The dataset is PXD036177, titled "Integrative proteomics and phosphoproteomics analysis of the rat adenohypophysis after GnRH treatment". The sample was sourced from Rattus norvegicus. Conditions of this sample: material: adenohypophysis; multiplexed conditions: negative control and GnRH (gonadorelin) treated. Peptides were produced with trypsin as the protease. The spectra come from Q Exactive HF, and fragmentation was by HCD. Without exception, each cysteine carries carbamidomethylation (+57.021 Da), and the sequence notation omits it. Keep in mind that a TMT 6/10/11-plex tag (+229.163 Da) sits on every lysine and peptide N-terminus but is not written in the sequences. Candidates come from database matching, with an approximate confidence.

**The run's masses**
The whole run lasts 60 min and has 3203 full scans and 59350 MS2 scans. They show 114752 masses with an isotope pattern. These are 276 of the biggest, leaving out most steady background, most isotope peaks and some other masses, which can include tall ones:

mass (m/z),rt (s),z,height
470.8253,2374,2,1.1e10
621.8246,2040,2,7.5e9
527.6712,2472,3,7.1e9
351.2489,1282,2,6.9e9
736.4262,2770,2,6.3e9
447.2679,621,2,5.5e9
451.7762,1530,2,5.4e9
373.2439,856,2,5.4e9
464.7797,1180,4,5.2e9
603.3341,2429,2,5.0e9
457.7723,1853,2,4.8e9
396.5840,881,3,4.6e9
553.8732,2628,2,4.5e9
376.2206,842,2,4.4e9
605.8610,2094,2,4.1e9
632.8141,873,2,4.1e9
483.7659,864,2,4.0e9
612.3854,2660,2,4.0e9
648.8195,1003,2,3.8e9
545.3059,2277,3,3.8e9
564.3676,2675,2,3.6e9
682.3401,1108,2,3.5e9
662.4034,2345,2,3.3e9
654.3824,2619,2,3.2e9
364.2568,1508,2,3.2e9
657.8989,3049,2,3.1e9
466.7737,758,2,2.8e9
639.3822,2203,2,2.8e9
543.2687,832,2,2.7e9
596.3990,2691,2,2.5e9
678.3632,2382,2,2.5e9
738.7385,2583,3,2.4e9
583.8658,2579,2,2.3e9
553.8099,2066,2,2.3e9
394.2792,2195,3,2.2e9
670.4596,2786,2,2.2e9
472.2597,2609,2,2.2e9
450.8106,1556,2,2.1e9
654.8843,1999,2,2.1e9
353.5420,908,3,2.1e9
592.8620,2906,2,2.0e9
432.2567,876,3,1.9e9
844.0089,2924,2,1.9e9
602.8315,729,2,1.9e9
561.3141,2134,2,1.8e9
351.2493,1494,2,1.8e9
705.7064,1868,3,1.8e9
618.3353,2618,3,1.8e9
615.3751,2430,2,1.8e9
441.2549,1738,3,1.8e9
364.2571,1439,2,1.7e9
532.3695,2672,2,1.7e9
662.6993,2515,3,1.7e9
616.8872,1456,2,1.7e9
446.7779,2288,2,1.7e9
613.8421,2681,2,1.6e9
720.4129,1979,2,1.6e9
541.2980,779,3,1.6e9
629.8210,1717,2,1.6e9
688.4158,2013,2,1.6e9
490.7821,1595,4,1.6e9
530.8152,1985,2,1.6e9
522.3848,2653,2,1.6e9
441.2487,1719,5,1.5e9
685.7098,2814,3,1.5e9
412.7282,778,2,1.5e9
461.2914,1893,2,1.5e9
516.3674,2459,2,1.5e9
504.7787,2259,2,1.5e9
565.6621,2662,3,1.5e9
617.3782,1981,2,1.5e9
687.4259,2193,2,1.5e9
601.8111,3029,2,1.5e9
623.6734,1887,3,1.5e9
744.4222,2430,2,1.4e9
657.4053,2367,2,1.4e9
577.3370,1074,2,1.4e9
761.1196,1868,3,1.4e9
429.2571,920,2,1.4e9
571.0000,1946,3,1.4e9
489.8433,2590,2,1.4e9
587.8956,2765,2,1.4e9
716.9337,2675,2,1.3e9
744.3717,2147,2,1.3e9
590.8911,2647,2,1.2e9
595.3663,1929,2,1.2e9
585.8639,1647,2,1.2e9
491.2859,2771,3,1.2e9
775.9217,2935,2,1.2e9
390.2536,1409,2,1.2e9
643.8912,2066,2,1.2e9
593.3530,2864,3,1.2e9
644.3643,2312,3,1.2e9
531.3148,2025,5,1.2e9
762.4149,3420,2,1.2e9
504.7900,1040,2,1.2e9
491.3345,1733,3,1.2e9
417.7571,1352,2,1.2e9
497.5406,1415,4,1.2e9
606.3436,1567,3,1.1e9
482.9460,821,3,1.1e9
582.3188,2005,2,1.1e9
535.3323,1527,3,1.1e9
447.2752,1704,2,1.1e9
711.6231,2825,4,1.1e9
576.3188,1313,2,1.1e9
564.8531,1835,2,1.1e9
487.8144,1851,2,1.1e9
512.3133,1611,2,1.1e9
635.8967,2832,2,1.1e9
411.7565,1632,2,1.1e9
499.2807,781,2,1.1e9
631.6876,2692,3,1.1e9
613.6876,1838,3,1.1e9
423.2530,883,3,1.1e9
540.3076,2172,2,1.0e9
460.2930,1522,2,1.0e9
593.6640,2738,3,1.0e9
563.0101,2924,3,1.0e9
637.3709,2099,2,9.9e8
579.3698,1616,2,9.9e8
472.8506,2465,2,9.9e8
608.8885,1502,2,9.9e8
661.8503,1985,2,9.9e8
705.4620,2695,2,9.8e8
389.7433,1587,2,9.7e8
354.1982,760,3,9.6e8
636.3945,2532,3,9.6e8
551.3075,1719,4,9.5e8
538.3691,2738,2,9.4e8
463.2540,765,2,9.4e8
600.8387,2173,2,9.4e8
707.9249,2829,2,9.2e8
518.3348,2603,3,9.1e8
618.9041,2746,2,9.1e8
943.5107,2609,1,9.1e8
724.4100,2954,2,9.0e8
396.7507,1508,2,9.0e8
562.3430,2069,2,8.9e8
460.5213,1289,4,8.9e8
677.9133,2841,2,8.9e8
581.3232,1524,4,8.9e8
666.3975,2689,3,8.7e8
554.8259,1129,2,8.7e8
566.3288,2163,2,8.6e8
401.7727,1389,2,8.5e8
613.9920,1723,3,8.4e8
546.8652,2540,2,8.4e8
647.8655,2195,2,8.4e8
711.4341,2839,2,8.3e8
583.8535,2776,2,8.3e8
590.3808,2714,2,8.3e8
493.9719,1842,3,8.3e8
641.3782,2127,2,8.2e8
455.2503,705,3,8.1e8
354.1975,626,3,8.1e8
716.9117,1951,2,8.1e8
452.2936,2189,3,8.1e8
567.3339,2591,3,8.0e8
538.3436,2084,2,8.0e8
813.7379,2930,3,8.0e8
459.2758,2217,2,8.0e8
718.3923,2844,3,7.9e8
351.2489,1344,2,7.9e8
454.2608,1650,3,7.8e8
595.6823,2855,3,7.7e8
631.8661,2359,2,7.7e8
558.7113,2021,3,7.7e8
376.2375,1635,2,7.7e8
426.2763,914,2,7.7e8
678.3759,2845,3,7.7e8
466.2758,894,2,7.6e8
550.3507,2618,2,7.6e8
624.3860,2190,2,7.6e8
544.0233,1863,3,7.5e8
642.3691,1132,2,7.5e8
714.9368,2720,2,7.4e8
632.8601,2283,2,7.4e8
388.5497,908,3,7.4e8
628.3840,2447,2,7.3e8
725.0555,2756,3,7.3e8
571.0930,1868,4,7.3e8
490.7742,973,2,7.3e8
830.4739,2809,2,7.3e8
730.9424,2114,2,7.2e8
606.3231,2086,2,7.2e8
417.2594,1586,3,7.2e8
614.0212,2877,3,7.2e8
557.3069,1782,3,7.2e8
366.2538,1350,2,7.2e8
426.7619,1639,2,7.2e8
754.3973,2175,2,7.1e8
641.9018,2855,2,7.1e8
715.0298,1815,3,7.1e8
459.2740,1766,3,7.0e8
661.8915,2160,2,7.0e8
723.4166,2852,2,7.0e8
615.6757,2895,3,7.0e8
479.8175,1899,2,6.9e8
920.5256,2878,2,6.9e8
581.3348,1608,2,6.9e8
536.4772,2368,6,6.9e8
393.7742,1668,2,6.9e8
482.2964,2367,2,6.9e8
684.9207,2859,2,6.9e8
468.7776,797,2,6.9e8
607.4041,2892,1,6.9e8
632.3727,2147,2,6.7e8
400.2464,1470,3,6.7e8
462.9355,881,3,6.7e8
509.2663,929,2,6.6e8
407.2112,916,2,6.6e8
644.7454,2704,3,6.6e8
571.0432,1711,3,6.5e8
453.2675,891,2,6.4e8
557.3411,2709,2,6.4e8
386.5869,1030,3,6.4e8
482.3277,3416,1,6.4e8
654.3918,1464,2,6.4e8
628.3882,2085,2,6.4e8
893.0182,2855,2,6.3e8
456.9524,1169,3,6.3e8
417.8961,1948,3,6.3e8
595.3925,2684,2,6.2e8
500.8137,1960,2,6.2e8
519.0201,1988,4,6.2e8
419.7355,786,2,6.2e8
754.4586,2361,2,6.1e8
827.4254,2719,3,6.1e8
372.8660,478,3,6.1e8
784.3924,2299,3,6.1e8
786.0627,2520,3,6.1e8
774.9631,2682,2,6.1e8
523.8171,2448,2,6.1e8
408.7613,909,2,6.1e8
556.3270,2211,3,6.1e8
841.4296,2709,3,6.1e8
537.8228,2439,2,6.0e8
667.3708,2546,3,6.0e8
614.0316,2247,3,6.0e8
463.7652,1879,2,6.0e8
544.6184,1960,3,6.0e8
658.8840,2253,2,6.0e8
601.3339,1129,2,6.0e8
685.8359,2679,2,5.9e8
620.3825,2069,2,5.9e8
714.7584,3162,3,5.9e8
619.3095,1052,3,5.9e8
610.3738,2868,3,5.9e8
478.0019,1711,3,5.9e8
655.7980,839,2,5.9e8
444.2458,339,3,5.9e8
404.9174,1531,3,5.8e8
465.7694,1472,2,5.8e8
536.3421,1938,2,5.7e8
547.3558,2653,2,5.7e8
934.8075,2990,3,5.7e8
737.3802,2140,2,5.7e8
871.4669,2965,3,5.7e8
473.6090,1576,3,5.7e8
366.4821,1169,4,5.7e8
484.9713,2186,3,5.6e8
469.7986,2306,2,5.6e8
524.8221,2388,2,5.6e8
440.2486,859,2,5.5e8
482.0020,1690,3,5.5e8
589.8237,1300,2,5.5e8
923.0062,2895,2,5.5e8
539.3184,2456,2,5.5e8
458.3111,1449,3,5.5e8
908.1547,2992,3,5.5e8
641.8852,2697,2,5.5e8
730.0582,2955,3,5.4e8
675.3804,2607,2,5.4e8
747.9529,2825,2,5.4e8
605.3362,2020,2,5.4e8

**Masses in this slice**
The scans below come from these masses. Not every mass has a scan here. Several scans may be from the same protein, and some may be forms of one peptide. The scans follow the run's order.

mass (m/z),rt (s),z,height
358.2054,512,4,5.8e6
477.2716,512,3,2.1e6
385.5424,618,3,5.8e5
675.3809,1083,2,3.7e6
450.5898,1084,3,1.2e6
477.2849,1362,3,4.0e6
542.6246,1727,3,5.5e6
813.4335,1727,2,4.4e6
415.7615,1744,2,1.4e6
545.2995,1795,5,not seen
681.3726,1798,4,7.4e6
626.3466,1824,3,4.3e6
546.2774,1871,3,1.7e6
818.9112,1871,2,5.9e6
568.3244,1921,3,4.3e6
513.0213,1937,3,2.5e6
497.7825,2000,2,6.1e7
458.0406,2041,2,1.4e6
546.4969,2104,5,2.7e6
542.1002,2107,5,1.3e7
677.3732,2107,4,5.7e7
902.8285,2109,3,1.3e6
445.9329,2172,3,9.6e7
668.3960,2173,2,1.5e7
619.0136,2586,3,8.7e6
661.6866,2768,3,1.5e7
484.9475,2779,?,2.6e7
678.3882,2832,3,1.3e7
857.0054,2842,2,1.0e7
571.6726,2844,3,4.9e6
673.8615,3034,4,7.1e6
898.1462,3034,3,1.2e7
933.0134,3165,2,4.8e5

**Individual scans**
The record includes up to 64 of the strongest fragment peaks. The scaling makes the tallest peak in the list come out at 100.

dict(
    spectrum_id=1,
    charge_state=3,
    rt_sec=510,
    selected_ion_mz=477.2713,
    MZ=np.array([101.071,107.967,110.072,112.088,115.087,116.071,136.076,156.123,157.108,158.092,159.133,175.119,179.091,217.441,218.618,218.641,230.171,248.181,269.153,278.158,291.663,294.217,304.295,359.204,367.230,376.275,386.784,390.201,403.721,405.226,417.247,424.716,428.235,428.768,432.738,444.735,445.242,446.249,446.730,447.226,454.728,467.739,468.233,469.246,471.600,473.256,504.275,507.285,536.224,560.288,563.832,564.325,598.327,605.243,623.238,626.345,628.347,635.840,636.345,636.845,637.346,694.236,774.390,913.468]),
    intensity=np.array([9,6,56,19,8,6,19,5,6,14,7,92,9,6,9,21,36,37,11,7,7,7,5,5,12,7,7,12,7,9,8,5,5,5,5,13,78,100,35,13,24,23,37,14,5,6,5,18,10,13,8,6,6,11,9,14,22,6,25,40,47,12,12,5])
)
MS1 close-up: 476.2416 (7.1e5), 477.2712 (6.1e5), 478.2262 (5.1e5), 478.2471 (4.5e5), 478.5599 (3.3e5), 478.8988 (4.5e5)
Interpretation: KCHEIER
Conf.: fairly confident, 85%
Protein: N(alpha)-acetyltransferase 15, NatA auxiliary subunit (Naa15, D3ZD89)
Fragment ions:
110.072 imm. H
112.088 imm. R-17
157.108 y1-18
158.092 y1-17
175.119 y1
230.171 intact tag
294.217 b1(2+)
417.247 y3
471.600 prec-17(3+)
507.285 b4(2+)
563.832 b5(2+)
628.347 b6(2+)

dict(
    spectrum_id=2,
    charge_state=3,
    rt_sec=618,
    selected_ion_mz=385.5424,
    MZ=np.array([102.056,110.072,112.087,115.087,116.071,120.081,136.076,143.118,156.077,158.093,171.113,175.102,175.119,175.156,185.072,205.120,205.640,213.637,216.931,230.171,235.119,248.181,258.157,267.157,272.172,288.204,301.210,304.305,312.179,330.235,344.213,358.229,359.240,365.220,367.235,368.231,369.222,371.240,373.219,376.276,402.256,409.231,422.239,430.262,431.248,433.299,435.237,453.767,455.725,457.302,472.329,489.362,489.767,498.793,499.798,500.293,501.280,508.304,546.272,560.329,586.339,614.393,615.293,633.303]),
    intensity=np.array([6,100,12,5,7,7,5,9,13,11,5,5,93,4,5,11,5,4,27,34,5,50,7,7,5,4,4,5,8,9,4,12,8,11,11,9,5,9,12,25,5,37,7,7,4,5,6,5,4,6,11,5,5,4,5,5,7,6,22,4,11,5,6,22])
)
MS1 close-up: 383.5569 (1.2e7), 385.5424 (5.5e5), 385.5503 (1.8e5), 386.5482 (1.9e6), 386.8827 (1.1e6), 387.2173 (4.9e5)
Interpretation: NSDSLPHR
Conf.: confident, 99%
Protein: N(alpha)-acetyltransferase 15, NatA auxiliary subunit (Naa15, D3ZD89)
Fragment ions:
110.072 imm. H
112.087 imm. R-17
158.093 y1-17
175.119 y1
205.120 y3(2+)
230.171 intact tag
235.119 int PH
312.179 y2
344.213 b1
409.231 y3
431.248 b2
435.237 int SLPH
546.272 b3
615.293 b4-18
633.303 b4

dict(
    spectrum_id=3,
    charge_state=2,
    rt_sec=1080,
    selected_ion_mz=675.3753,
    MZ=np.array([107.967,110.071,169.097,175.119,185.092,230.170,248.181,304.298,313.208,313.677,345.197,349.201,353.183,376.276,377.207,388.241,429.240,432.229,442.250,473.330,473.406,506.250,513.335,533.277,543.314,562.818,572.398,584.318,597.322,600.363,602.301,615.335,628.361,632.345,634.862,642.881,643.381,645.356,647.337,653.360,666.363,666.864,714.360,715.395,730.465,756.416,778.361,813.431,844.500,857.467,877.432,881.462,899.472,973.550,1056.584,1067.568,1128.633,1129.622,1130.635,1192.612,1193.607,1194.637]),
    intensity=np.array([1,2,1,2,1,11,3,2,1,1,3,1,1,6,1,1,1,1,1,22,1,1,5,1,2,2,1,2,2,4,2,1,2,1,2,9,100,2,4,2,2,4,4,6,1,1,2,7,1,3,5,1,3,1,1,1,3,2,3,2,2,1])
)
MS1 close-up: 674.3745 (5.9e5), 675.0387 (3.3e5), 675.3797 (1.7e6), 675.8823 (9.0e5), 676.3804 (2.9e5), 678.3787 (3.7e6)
Interpretation: M(+15.99)ENSAVPK
Conf.: fairly confident, 90%
Protein: Splicing factor 3b, subunit 2 (Predicted), isoform CRA_a (Sf3b2, A6HZ38)
Fragment ions:
230.170 intact tag
376.276 y1
377.207 b1
442.250 b2-64
473.330 y2
506.250 b2
572.398 y3
643.381 prec-64(2+)
666.864 prec-17(2+)
714.360 b5-64
730.465 y5
778.361 b5
813.431 b6-64
844.500 y6
877.432 b6
973.550 y7

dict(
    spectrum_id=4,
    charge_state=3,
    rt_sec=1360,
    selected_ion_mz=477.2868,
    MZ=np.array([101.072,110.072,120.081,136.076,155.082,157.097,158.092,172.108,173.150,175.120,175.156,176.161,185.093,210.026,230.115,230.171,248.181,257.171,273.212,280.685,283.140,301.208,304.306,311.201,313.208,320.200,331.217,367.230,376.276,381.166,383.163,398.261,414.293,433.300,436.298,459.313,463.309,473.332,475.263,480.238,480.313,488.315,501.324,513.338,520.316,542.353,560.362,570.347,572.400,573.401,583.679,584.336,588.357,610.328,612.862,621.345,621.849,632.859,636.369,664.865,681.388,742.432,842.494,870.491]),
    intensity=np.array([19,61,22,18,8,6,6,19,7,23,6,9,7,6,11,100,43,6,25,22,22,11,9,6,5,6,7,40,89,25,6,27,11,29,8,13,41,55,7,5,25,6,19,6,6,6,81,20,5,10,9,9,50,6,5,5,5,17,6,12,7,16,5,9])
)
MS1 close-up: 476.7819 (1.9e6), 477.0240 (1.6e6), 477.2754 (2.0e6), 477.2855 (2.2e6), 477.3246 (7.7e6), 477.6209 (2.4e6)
Interpretation: ALSSPGQPSK
Conf.: confident, 99%
Protein: Mothers against decapentaplegic homolog 5 (Smad5, Q9R1V3)
Fragment ions:
101.072 imm. Q
230.171 intact tag
273.212 a1
280.685 y3(2+)
283.140 int PGQ
301.208 b1
376.276 y1
414.293 b2
463.309 y2
473.332 a3
501.324 b3
542.353 y3-18
560.362 y3
570.347 b4-18
588.357 b4
742.432 b6
842.494 y6
870.491 b7

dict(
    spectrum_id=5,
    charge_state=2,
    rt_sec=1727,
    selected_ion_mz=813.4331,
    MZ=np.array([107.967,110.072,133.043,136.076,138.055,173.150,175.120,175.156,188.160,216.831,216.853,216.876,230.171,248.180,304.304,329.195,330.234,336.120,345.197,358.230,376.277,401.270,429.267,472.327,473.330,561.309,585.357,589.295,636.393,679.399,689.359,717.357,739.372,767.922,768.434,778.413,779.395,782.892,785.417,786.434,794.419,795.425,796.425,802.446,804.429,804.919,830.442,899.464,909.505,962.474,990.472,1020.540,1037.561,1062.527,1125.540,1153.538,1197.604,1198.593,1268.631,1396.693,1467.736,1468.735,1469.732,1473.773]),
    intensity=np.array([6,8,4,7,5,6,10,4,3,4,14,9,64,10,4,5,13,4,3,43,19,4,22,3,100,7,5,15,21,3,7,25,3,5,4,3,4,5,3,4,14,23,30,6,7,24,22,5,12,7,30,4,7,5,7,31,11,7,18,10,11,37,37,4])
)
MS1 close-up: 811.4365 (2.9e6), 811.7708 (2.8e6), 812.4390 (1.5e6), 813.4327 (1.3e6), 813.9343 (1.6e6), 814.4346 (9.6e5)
Interpretation: QACQLCYPK
Conf.: confident, 99%
Protein: Zinc finger CCCH-type containing 7B (Zc3h7b, A0ABK0L6W0)
Fragment ions:
133.043 imm. C(cam)
136.076 imm. Y
230.171 intact tag
330.234 a1
358.230 b1
376.277 y1
401.270 a2
429.267 b2
473.330 y2
589.295 b3
636.393 y3
689.359 a4
717.357 b4
778.413 y4-18
779.395 y4-17
796.425 y4
802.446 a5
804.429 prec-18(2+)
804.919 prec-17(2+)
830.442 b5
909.505 y5
962.474 a6
990.472 b6
1020.540 y6-17
1037.561 y6
1125.540 a7
1153.538 b7
1197.604 y7
1268.631 y8

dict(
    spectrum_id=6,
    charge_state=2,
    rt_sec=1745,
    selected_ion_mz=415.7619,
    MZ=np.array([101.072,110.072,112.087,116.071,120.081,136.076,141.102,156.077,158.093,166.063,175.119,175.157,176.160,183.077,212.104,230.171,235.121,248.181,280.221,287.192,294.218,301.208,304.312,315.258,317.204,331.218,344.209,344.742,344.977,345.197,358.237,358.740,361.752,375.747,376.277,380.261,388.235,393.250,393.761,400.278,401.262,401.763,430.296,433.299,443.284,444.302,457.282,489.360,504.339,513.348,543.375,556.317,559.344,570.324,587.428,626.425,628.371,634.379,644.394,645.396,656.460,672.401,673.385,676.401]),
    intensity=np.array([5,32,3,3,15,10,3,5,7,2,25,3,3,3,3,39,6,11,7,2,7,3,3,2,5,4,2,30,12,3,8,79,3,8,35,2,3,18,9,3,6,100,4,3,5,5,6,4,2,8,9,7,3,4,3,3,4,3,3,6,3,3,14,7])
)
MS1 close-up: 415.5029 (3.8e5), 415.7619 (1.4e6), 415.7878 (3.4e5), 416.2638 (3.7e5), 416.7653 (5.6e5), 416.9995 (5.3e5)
Interpretation: no confident match

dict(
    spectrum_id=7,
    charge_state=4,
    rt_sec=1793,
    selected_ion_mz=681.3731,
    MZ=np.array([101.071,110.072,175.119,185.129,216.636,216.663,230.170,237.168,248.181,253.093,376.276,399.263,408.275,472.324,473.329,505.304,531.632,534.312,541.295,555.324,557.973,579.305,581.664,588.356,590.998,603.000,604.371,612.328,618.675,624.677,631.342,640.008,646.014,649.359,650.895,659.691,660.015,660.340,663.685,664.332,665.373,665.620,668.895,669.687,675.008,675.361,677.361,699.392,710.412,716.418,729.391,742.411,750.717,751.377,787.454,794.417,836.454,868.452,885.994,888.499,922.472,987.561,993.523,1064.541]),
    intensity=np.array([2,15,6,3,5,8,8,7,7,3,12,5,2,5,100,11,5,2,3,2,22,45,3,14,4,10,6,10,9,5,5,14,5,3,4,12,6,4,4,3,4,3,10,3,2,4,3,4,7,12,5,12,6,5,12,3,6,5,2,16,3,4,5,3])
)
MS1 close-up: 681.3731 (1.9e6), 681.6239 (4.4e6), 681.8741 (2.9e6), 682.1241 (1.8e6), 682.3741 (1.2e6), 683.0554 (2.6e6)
Interpretation: QLVARPDVVEM(+15.99)HDVTAQDPK
Conf.: confident, 99%
Protein: Splicing factor 3b, subunit 2 (Predicted), isoform CRA_a (Sf3b2, A6HZ38)
Fragment ions:
101.071 imm. Q
110.072 imm. H
230.170 intact tag
237.168 y2(2+)
253.093 int HD
376.276 y1
399.263 b5(2+)
473.329 y2
505.304 b7(2+)
579.305 b13(3+)
588.356 y3
604.371 b9(2+)
612.328 b14(3+)
646.014 b15(3+)
665.373 prec-64(4+)
665.620 prec-64(4+)+i
668.895 b10(2+)
669.687 b16(3+)
699.392 y4-17
716.418 y4
742.411 b11(2+)
750.717 b18(3+)
787.454 y5
868.452 b13(2+)
888.499 y6
987.561 y7

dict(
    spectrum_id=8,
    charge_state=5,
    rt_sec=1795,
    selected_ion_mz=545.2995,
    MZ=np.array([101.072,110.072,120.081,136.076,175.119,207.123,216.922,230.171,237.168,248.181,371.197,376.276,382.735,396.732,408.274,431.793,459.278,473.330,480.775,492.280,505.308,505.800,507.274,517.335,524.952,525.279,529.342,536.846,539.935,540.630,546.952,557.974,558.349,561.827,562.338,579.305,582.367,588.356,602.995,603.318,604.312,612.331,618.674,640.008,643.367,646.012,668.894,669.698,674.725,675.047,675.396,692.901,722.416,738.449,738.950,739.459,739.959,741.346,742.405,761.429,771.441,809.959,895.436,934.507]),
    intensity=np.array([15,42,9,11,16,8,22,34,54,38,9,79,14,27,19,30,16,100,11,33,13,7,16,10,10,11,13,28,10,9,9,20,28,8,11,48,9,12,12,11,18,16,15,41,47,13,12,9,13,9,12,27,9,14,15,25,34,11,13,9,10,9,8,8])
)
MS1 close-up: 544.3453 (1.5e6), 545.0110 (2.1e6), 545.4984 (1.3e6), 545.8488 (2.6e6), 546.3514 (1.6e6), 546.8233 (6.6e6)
The same neutral mass as scan 7, at another charge and at about the same time. Recurring here: that scan's b11(2+), b13(3+), b14(3+), b15(3+), y1, y2, y2(2+) and y3.
Interpretation: QLVARPDVVEM(+15.99)HDVTAQDPK
Conf.: confident, 99%
Protein: Splicing factor 3b, subunit 2 (Predicted), isoform CRA_a (Sf3b2, A6HZ38)
Fragment ions:
101.072 imm. Q
110.072 imm. H
230.171 intact tag
237.168 y2(2+)
376.276 y1
473.330 y2
505.308 b7(2+)
579.305 b13(3+)
588.356 y3
612.331 b14(3+)
646.012 b15(3+)
668.894 b10(2+)
742.405 b11(2+)

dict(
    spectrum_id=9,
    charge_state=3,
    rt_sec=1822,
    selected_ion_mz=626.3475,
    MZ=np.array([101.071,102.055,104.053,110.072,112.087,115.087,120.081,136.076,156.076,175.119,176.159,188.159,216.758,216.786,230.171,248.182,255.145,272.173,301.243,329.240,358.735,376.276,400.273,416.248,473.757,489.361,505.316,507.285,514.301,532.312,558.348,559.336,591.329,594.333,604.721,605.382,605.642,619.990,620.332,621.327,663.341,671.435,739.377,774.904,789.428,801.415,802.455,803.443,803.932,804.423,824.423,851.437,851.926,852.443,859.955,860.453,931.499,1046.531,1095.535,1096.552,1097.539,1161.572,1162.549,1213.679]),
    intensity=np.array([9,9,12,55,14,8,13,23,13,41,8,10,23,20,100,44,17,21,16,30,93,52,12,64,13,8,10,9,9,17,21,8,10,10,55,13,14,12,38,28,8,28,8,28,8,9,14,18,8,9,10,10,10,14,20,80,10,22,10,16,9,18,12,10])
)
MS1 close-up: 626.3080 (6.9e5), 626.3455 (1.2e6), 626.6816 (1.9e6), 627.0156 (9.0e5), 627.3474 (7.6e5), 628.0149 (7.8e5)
Interpretation: VATGLMEDDSKPR
Conf.: confident, 99%
Protein: Ribosomal protein S6 kinase alpha-1 (Rps6ka1, Q63531)
Fragment ions:
102.055 imm. E
104.053 imm. M
112.087 imm. R-17
175.119 y1
230.171 intact tag
255.145 y2-17
272.173 y2
301.243 a1
329.240 b1
358.735 y4(2+)
400.273 b2
416.248 y5(2+)
473.757 y6(2+)
558.348 b4
620.332 prec-18(3+)
671.435 b5
739.377 y11(2+)
774.904 y12(2+)
802.455 b6
803.443 b11(2+)
931.499 b7
1046.531 b8
1161.572 b9

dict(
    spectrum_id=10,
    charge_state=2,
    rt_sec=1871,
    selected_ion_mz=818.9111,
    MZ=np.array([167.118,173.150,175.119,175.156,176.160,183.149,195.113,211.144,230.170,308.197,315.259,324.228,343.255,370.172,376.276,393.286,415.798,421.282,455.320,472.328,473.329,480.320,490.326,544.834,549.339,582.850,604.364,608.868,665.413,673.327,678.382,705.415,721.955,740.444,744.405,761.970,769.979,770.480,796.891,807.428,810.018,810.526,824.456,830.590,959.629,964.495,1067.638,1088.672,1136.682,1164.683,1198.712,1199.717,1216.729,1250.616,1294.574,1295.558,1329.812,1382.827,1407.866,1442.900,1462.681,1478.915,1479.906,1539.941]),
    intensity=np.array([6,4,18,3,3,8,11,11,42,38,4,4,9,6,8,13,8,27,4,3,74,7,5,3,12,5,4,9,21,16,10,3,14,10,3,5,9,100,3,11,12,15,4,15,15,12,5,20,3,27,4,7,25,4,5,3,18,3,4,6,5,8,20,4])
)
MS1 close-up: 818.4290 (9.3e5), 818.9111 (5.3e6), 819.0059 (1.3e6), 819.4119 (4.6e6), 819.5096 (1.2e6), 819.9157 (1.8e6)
Interpretation: LFNTSGDATNPDR
Conf.: fairly confident, 90%
Protein: Ubiquitin carboxyl-terminal hydrolase 12 (Usp12, D0RB01)
Fragment ions:
175.119 y1
230.170 intact tag
315.259 a1
343.255 b1
370.172 y3-17
490.326 b2
604.364 b3
673.327 y6
705.415 b4
964.495 b7
1250.616 b10
1294.574 y12

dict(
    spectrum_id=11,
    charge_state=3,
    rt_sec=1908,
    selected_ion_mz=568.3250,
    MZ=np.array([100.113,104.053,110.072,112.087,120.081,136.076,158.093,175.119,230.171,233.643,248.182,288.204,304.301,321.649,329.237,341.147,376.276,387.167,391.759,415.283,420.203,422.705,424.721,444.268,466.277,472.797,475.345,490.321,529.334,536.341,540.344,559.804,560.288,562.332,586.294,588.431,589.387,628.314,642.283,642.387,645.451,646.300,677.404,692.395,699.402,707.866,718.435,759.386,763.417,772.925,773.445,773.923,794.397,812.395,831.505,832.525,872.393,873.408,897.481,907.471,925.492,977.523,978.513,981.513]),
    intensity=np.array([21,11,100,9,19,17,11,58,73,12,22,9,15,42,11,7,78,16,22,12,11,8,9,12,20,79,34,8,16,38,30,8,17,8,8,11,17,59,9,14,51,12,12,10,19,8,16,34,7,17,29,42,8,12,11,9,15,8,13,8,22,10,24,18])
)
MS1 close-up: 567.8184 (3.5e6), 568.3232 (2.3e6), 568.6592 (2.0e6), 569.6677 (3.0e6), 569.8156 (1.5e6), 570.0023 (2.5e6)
Interpretation: KLEDLPENMR
Conf.: confident, 99%
Protein: Transcription activation suppressor (Tasor, A0A8I6AIB8)
Fragment ions:
104.053 imm. M
112.087 imm. R-17
158.093 y1-17
175.119 y1
230.171 intact tag
415.283 b3(2+)
420.203 y3
472.797 b4(2+)
529.334 b5(2+)
642.387 b7(2+)
646.300 y5
699.402 b8(2+)
759.386 y6

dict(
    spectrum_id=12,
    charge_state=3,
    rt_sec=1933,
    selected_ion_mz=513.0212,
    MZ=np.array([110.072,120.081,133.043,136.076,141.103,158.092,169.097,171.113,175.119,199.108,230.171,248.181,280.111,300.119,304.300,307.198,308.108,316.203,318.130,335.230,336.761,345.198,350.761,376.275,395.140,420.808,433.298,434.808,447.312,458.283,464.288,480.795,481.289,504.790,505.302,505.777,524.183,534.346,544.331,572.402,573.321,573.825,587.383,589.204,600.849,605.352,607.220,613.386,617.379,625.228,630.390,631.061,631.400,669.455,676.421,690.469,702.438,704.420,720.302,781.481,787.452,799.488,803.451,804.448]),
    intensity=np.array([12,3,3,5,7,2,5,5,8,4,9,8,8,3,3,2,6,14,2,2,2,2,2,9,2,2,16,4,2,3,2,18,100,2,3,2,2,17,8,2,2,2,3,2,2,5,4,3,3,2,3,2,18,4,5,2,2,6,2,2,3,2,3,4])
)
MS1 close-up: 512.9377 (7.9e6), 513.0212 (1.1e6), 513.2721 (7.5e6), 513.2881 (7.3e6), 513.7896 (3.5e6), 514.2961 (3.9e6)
Interpretation: KLPAPPVK
Conf.: fairly confident, 90%
Protein: Rab effector MyRIP (Myrip, Q7TNY7)
Fragment ions:
230.171 intact tag
335.230 y4(2+)
350.761 b2(2+)
376.275 y1
434.808 b4(2+)
572.402 y3
669.455 y4

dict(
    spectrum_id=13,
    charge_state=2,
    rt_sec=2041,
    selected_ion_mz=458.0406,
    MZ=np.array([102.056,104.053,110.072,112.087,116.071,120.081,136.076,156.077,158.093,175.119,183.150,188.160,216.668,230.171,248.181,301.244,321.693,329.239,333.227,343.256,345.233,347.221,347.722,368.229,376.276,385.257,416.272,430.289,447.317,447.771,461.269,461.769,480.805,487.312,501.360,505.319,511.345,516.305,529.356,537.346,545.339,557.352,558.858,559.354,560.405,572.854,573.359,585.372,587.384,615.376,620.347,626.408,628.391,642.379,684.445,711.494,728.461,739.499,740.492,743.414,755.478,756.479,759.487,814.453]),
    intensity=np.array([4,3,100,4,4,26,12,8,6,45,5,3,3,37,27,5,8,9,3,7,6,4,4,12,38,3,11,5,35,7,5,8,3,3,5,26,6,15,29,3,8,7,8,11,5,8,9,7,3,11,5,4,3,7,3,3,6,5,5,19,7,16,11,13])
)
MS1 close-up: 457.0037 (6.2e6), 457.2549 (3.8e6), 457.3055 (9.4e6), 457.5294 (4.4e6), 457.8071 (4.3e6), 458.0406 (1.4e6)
Interpretation: not identified

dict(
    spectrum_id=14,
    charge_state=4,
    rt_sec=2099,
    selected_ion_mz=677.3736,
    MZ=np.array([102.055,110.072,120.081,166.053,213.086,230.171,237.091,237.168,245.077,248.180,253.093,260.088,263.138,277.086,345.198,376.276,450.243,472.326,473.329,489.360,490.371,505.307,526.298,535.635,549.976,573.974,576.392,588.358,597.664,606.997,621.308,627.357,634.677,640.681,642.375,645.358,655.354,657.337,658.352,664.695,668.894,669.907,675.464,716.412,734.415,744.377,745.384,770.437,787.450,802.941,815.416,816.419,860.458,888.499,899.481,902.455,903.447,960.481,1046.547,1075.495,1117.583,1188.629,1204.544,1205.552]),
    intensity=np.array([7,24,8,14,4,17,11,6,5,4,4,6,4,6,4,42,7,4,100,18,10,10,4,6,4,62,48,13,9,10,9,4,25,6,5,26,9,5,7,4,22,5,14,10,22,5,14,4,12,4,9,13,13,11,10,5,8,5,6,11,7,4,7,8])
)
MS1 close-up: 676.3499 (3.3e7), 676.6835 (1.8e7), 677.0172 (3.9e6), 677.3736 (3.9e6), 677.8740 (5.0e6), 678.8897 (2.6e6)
Relative to scan 8, this peptide measures about 16.00 Da lighter. Shared peaks include that scan's b7(2+), b10(2+), y1, y2, y2(2+) and y3. Moved by the same mass, divided by the ion's charge: that scan's b11(2+) to 734.415, b13(3+) to 573.974, b14(3+) to 606.997, b15(3+) to 640.681.
Interpretation: QLVARPDVVEMHDVTAQDPK
Conf.: confident, 99%
Protein: Splicing factor 3b, subunit 2 (Predicted), isoform CRA_a (Sf3b2, A6HZ38)
Fragment ions:
102.055 imm. E
110.072 imm. H
213.086 int PD
230.171 intact tag
237.168 y2(2+)
253.093 int HD
376.276 y1
473.329 y2
505.307 b7(2+)
535.635 b12(3+)
573.974 b13(3+)
588.358 y3
606.997 b14(3+)
640.681 b15(3+)
668.894 b10(2+)
716.412 y4
734.415 b11(2+)
745.384 b18(3+)
787.450 y5
802.941 b12(2+)
860.458 b13(2+)
888.499 y6
1117.583 b18(2+)

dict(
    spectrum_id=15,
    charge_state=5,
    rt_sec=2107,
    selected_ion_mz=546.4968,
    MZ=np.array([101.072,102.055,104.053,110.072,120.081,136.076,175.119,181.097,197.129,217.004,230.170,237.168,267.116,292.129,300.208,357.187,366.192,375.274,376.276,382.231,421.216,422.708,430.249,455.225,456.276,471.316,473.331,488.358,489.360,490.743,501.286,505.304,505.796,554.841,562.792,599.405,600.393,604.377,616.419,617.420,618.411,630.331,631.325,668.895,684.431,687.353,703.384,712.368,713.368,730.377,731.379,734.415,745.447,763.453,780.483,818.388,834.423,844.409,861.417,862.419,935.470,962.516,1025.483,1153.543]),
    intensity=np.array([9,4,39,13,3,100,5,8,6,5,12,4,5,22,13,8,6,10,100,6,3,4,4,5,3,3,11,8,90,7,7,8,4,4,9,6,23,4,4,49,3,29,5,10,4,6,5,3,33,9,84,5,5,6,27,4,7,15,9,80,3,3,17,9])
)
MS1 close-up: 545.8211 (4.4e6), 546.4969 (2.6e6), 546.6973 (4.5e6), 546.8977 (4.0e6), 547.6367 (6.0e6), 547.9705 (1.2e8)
Interpretation: QLVARPDVVEMHDVTAQDPK + a sodium ion in place of a proton (+21.982 Da) (site open)
Conf.: tentative, 40%
Protein: Splicing factor 3b, subunit 2 (Predicted), isoform CRA_a (Sf3b2, A6HZ38), if the peptide is right
Fragment ions:
101.072 imm. Q
102.055 imm. E
104.053 imm. M
110.072 imm. H
230.170 intact tag
237.168 y2(2+)
376.276 y1
421.216 y9(3+)
471.316 b2
473.331 y2
505.304 b7(2+)
554.841 b8(2+)
562.792 y8(2+)
604.377 b9(2+)
631.325 y9(2+)
668.895 b10(2+)
734.415 b11(2+)
780.483 b5-17
962.516 b15-18(2+)

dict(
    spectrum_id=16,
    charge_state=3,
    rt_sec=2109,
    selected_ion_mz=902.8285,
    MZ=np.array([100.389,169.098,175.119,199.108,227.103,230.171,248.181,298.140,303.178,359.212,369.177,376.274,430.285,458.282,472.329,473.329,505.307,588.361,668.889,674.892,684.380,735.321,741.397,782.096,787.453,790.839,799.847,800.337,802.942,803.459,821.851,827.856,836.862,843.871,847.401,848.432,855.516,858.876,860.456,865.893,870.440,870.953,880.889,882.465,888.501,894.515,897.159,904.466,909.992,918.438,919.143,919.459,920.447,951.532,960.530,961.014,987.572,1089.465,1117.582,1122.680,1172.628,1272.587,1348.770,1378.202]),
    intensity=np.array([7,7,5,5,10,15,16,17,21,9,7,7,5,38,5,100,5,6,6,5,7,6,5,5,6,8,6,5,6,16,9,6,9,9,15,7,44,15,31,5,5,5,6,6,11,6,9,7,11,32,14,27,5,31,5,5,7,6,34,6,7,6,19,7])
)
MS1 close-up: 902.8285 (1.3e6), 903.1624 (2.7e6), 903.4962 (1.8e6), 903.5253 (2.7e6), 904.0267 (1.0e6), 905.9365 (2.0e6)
The same neutral mass as scan 14, in a different charge state and at about the same time. The peaks in common include that scan's b12(2+), b13(2+), b18(2+), y1, y2, y3, y5 and y6.
Interpretation: QLVARPDVVEMHDVTAQDPK
Conf.: fairly confident, 90%
Protein: Splicing factor 3b, subunit 2 (Predicted), isoform CRA_a (Sf3b2, A6HZ38)
Fragment ions:
230.171 intact tag
376.274 y1
473.329 y2
505.307 b7(2+)
588.361 y3
668.889 b10(2+)
787.453 y5
802.942 b12(2+)
860.456 b13(2+)
888.501 y6
897.159 prec-17(3+)
909.992 b14(2+)
960.530 b15(2+)
987.572 y7
1117.582 b18(2+)
Probably co-isolated: EVPEGPIPPSTPK/2 at m/z 903.53, with b2 458.282, b4 684.380, b5 741.397, y6 855.516, b7 951.532, y9 1122.680, y11 1348.770

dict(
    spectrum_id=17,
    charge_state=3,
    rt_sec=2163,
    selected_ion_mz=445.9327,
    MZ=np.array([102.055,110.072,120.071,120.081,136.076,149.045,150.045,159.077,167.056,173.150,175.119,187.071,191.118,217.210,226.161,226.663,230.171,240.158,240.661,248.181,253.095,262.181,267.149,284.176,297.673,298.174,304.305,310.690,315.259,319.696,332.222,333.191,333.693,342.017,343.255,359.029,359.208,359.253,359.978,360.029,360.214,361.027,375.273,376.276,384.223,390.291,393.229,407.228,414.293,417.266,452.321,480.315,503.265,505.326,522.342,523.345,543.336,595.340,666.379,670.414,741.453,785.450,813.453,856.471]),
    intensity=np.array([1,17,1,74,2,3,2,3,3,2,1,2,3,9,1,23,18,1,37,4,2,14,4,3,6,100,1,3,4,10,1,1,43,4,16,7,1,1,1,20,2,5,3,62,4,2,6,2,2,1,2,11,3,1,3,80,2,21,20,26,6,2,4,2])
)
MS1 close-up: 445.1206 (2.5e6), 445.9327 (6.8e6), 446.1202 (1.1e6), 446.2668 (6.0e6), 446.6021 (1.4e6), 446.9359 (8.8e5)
Interpretation: LHDAFFK
Conf.: confident, 99%
Protein: Splicing factor 3b, subunit 2 (Predicted), isoform CRA_a (Sf3b2, A6HZ38)
Fragment ions:
110.072 imm. H
120.081 imm. F
159.077 int DA-28
187.071 int DA
230.171 intact tag
240.661 b2(2+)
253.095 int HD
298.174 b3(2+)
315.259 a1
333.693 b4(2+)
343.255 b1
359.253 y1-17
376.276 y1
407.228 b5(2+)
452.321 a2
480.315 b2
523.345 y2
595.340 b3
666.379 b4
670.414 y3
741.453 y4
785.450 a5
813.453 b5
856.471 y5

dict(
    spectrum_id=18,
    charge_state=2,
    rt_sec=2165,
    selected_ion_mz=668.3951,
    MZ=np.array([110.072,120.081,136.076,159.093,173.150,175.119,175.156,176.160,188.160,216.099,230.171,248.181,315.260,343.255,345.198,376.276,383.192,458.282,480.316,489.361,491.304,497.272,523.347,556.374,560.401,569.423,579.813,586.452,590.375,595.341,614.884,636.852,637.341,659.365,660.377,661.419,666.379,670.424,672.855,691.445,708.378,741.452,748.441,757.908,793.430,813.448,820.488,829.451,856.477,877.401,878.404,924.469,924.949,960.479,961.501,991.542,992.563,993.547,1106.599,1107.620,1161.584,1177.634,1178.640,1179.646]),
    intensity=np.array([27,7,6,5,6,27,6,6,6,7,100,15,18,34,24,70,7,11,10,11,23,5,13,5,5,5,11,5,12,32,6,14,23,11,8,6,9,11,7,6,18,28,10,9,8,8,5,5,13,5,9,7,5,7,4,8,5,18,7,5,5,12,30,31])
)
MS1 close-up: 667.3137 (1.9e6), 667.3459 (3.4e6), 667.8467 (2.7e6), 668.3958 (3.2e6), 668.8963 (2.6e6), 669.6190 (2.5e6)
The same neutral mass as scan 17, in a different charge state and at about the same time. The peaks in common include scan 17's b3, b4, b5, y1, y2, y3, y4 and y5.
Interpretation: LHDAFFK
Conf.: confident, 99%
Protein: Splicing factor 3b, subunit 2 (Predicted), isoform CRA_a (Sf3b2, A6HZ38)
Fragment ions:
110.072 imm. H
120.081 imm. F
230.171 intact tag
315.260 a1
343.255 b1
376.276 y1
480.316 b2
497.272 y6(2+)
523.347 y2
595.341 b3
666.379 b4
670.424 y3
741.452 y4
813.448 b5
856.477 y5
993.547 y6

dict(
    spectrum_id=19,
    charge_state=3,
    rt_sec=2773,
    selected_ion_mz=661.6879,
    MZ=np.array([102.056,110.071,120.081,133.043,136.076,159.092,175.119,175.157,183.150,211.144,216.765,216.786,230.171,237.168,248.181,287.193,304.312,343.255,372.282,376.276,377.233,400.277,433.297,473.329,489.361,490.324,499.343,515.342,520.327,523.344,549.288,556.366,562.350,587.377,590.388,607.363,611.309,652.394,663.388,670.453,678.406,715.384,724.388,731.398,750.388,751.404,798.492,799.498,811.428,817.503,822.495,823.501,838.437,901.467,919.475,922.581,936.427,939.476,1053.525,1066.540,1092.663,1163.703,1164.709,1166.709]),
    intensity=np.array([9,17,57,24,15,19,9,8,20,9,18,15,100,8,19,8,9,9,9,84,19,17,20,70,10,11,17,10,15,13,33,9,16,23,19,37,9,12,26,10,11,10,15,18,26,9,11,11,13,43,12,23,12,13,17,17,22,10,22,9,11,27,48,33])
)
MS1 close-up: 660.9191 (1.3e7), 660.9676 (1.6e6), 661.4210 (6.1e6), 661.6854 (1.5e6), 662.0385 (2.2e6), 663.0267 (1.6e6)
Interpretation: VTWDSTFCAVNPK
Conf.: confident, 99%
Protein: Coronin-1B (Coro1b, O89046)
Fragment ions:
120.081 imm. F
133.043 imm. C(cam)
159.092 imm. W
230.171 intact tag
237.168 y2(2+)
376.276 y1
473.329 y2
587.377 y3
731.398 b4
901.467 b6-18
919.475 b6
1066.540 b7

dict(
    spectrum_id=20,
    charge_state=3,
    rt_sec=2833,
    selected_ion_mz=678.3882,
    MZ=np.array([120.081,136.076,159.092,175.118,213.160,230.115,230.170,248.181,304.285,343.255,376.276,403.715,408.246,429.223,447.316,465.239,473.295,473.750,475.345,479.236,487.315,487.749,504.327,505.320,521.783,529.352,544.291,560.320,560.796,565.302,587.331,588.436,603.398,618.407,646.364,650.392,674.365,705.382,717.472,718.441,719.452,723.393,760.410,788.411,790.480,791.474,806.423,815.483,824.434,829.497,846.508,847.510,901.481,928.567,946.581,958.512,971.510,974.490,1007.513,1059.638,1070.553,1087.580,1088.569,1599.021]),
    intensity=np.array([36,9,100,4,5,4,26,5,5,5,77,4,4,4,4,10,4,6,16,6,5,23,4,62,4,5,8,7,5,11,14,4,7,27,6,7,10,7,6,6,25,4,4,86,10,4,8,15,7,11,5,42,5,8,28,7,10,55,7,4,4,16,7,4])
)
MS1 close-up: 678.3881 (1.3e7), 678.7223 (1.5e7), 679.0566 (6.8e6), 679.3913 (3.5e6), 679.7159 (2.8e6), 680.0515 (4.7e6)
Interpretation: GSVNSNWIVGATLEK
Conf.: confident, 99%
Protein: Mitochondrial import receptor subunit TOM40 homolog (Tomm40, Q75Q40)
Fragment ions:
159.092 imm. W
213.160 int IV
230.115 int GAT
230.170 intact tag
376.276 y1
473.295 b3
487.315 y2-18
505.320 y2
587.331 b4
618.407 y3
674.365 b5
719.452 y4
788.411 b6
790.480 y5
829.497 y6-18
847.510 y6
928.567 y7-18
946.581 y7
974.490 b7
1070.553 b8-17
1087.580 b8

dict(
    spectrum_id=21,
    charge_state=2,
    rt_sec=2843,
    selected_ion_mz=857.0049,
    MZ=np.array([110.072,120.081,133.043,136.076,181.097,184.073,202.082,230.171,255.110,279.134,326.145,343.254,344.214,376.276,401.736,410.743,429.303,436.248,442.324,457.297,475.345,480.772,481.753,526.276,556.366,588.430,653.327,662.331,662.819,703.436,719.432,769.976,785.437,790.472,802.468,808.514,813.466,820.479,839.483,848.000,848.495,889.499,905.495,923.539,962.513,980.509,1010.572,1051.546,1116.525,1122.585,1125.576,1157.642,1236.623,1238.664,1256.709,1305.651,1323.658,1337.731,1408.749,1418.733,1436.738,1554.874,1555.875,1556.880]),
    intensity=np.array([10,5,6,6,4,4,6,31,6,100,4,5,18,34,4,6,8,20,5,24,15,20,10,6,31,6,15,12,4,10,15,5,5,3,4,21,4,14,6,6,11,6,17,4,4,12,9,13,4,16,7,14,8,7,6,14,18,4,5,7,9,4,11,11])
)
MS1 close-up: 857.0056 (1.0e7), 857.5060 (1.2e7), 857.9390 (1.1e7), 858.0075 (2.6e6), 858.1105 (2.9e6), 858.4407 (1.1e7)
Interpretation: NLVFSDGYIVK
Conf.: confident, 99%
Protein: Ribosomal protein S6 kinase alpha-1 (Rps6ka1, Q63531)
Fragment ions:
120.081 imm. F
136.076 imm. Y
230.171 intact tag
344.214 b1
376.276 y1
429.303 a2
457.297 b2
475.345 y2
556.366 b3
588.430 y3
703.436 b4
790.472 b5
808.514 y5
848.000 prec-18(2+)
848.495 prec-17(2+)
905.495 b6
923.539 y6
962.513 b7
1010.572 y7
1125.576 b8
1157.642 y8
1238.664 b9
1256.709 y9
1337.731 b10

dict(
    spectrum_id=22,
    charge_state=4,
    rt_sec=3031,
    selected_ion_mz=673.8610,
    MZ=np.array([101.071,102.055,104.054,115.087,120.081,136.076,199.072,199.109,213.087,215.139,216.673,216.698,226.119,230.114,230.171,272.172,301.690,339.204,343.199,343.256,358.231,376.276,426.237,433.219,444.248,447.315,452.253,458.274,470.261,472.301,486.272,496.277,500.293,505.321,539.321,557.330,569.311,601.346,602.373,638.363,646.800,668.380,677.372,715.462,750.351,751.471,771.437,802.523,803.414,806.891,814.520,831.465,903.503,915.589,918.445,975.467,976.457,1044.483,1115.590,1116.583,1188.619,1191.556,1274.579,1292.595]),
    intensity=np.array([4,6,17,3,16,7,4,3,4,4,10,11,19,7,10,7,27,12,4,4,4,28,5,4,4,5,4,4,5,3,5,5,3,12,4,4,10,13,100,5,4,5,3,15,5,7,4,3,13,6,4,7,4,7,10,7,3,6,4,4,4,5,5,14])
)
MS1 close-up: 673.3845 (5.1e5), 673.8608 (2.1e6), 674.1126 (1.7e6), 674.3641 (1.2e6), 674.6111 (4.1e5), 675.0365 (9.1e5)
Interpretation: IEEAMDGSETPQLFTVLPEK
Conf.: confident, 99%
Protein: Splicing factor 3b, subunit 2 (Predicted), isoform CRA_a (Sf3b2, A6HZ38)
Fragment ions:
101.071 imm. Q
102.055 imm. E
104.054 imm. M
120.081 imm. F
199.109 int TP
226.119 int PQ
230.171 intact tag
301.690 y3(2+)
339.204 int PQL
343.256 b1
358.231 y4(2+)
376.276 y1
472.301 b2
486.272 int PQLF
505.321 y2
601.346 b3
602.373 y3
715.462 y4
803.414 b5
814.520 y5
915.589 y6
918.445 b6
975.467 b7
1044.483 b8-18
1191.556 b9
1274.579 b10-18
1292.595 b10

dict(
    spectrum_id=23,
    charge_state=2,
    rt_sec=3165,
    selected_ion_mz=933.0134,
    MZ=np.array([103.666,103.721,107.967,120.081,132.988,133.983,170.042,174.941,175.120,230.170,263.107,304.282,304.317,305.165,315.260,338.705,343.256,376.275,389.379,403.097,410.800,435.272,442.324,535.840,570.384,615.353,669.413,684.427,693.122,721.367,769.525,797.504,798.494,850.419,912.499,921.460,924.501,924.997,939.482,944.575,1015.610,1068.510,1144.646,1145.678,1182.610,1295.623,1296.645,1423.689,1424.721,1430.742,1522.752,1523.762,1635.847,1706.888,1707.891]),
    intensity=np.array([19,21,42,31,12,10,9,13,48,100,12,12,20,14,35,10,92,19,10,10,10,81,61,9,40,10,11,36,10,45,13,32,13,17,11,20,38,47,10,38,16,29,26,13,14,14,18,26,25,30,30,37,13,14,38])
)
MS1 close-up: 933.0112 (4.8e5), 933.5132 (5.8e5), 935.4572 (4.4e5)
Interpretation: LVQNLFAEGNDLFR
Conf.: confident, 99%
Protein: Zinc finger CCCH-type containing 7B (Zc3h7b, A0ABK0L6W0)
Fragment ions:
120.081 imm. F
175.120 y1
230.170 intact tag
305.165 y2-17
315.260 a1
343.256 b1
435.272 y3
442.324 b2
570.384 b3
684.427 b4
721.367 y6
797.504 b5
850.419 y7
921.460 y8
924.501 prec-17(2+)
924.997 prec-17(2+)+i
944.575 b6
1015.610 b7
1068.510 y9
1144.646 b8
1295.623 y11
1423.689 y12
1430.742 b11
1522.752 y13
1523.762 y13+i

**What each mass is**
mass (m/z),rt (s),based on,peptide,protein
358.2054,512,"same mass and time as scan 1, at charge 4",KCHEIER,Naa15
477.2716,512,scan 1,KCHEIER,Naa15
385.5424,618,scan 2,NSDSLPHR,Naa15
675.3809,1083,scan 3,M(+15.99)ENSAVPK,Sf3b2
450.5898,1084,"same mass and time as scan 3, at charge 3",M(+15.99)ENSAVPK,Sf3b2
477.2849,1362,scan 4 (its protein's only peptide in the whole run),ALSSPGQPSK,Smad5 (rests on one peptide)
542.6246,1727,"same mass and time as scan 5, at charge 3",QACQLCYPK,Zc3h7b
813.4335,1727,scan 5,QACQLCYPK,Zc3h7b
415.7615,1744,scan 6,unknown,-
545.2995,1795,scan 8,QLVARPDVVEM(+15.99)HDVTAQDPK,Sf3b2
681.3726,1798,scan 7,QLVARPDVVEM(+15.99)HDVTAQDPK,Sf3b2
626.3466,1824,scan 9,VATGLMEDDSKPR,Rps6ka1
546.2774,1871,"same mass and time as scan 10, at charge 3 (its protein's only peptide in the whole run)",LFNTSGDATNPDR,Usp12 (rests on one peptide)
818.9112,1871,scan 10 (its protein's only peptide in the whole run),LFNTSGDATNPDR,Usp12 (rests on one peptide)
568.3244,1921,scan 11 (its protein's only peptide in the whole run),KLEDLPENMR,Tasor (rests on one peptide)
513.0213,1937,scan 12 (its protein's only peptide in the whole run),KLPAPPVK,Myrip (rests on one peptide)
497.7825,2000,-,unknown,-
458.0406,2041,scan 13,unknown,-
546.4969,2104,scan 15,QLVARPDVVEMHDVTAQDPK with a sodium ion in place of a proton (+21.982 Da); the site is not settled (only a guess),"Sf3b2, if the peptide is right"
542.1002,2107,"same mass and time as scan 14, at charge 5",QLVARPDVVEMHDVTAQDPK,Sf3b2
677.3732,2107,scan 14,QLVARPDVVEMHDVTAQDPK,Sf3b2
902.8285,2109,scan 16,QLVARPDVVEMHDVTAQDPK,Sf3b2
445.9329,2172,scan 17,LHDAFFK,Sf3b2
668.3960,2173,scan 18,LHDAFFK,Sf3b2
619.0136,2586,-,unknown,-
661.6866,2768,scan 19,VTWDSTFCAVNPK,Coro1b
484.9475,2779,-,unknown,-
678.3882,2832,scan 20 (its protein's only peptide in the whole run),GSVNSNWIVGATLEK,Tomm40 (rests on one peptide)
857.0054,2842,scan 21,NLVFSDGYIVK,Rps6ka1
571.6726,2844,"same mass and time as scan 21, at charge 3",NLVFSDGYIVK,Rps6ka1
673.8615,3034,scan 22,IEEAMDGSETPQLFTVLPEK,Sf3b2
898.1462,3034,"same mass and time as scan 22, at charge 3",IEEAMDGSETPQLFTVLPEK,Sf3b2
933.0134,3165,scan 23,LVQNLFAEGNDLFR,Zc3h7b

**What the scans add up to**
- Scans 1 and 2: 2 peptides of N(alpha)-acetyltransferase 15, NatA auxiliary subunit (Naa15, D3ZD89). These scans cover residues 507-513 and 757-764 of its 865 residues.
- Scans 3, 7, 8, 14, 16, 17, 18 and 22: 4 peptides of Splicing factor 3b, subunit 2 (Predicted), isoform CRA_a (Sf3b2, A6HZ38). These scans cover residues 396-403, 450-469, 554-560 and 754-773 of its 878 residues. Scan 15 may belong here too.
- Scans 5 and 23: 2 peptides of Zinc finger CCCH-type containing 7B (Zc3h7b, A0ABK0L6W0). These scans cover residues 45-58 and 434-442 of its 992 residues.
- Scans 9 and 21: 2 peptides of Ribosomal protein S6 kinase alpha-1 (Rps6ka1, Q63531). These scans cover residues 382-394 and 411-421 of its 735 residues.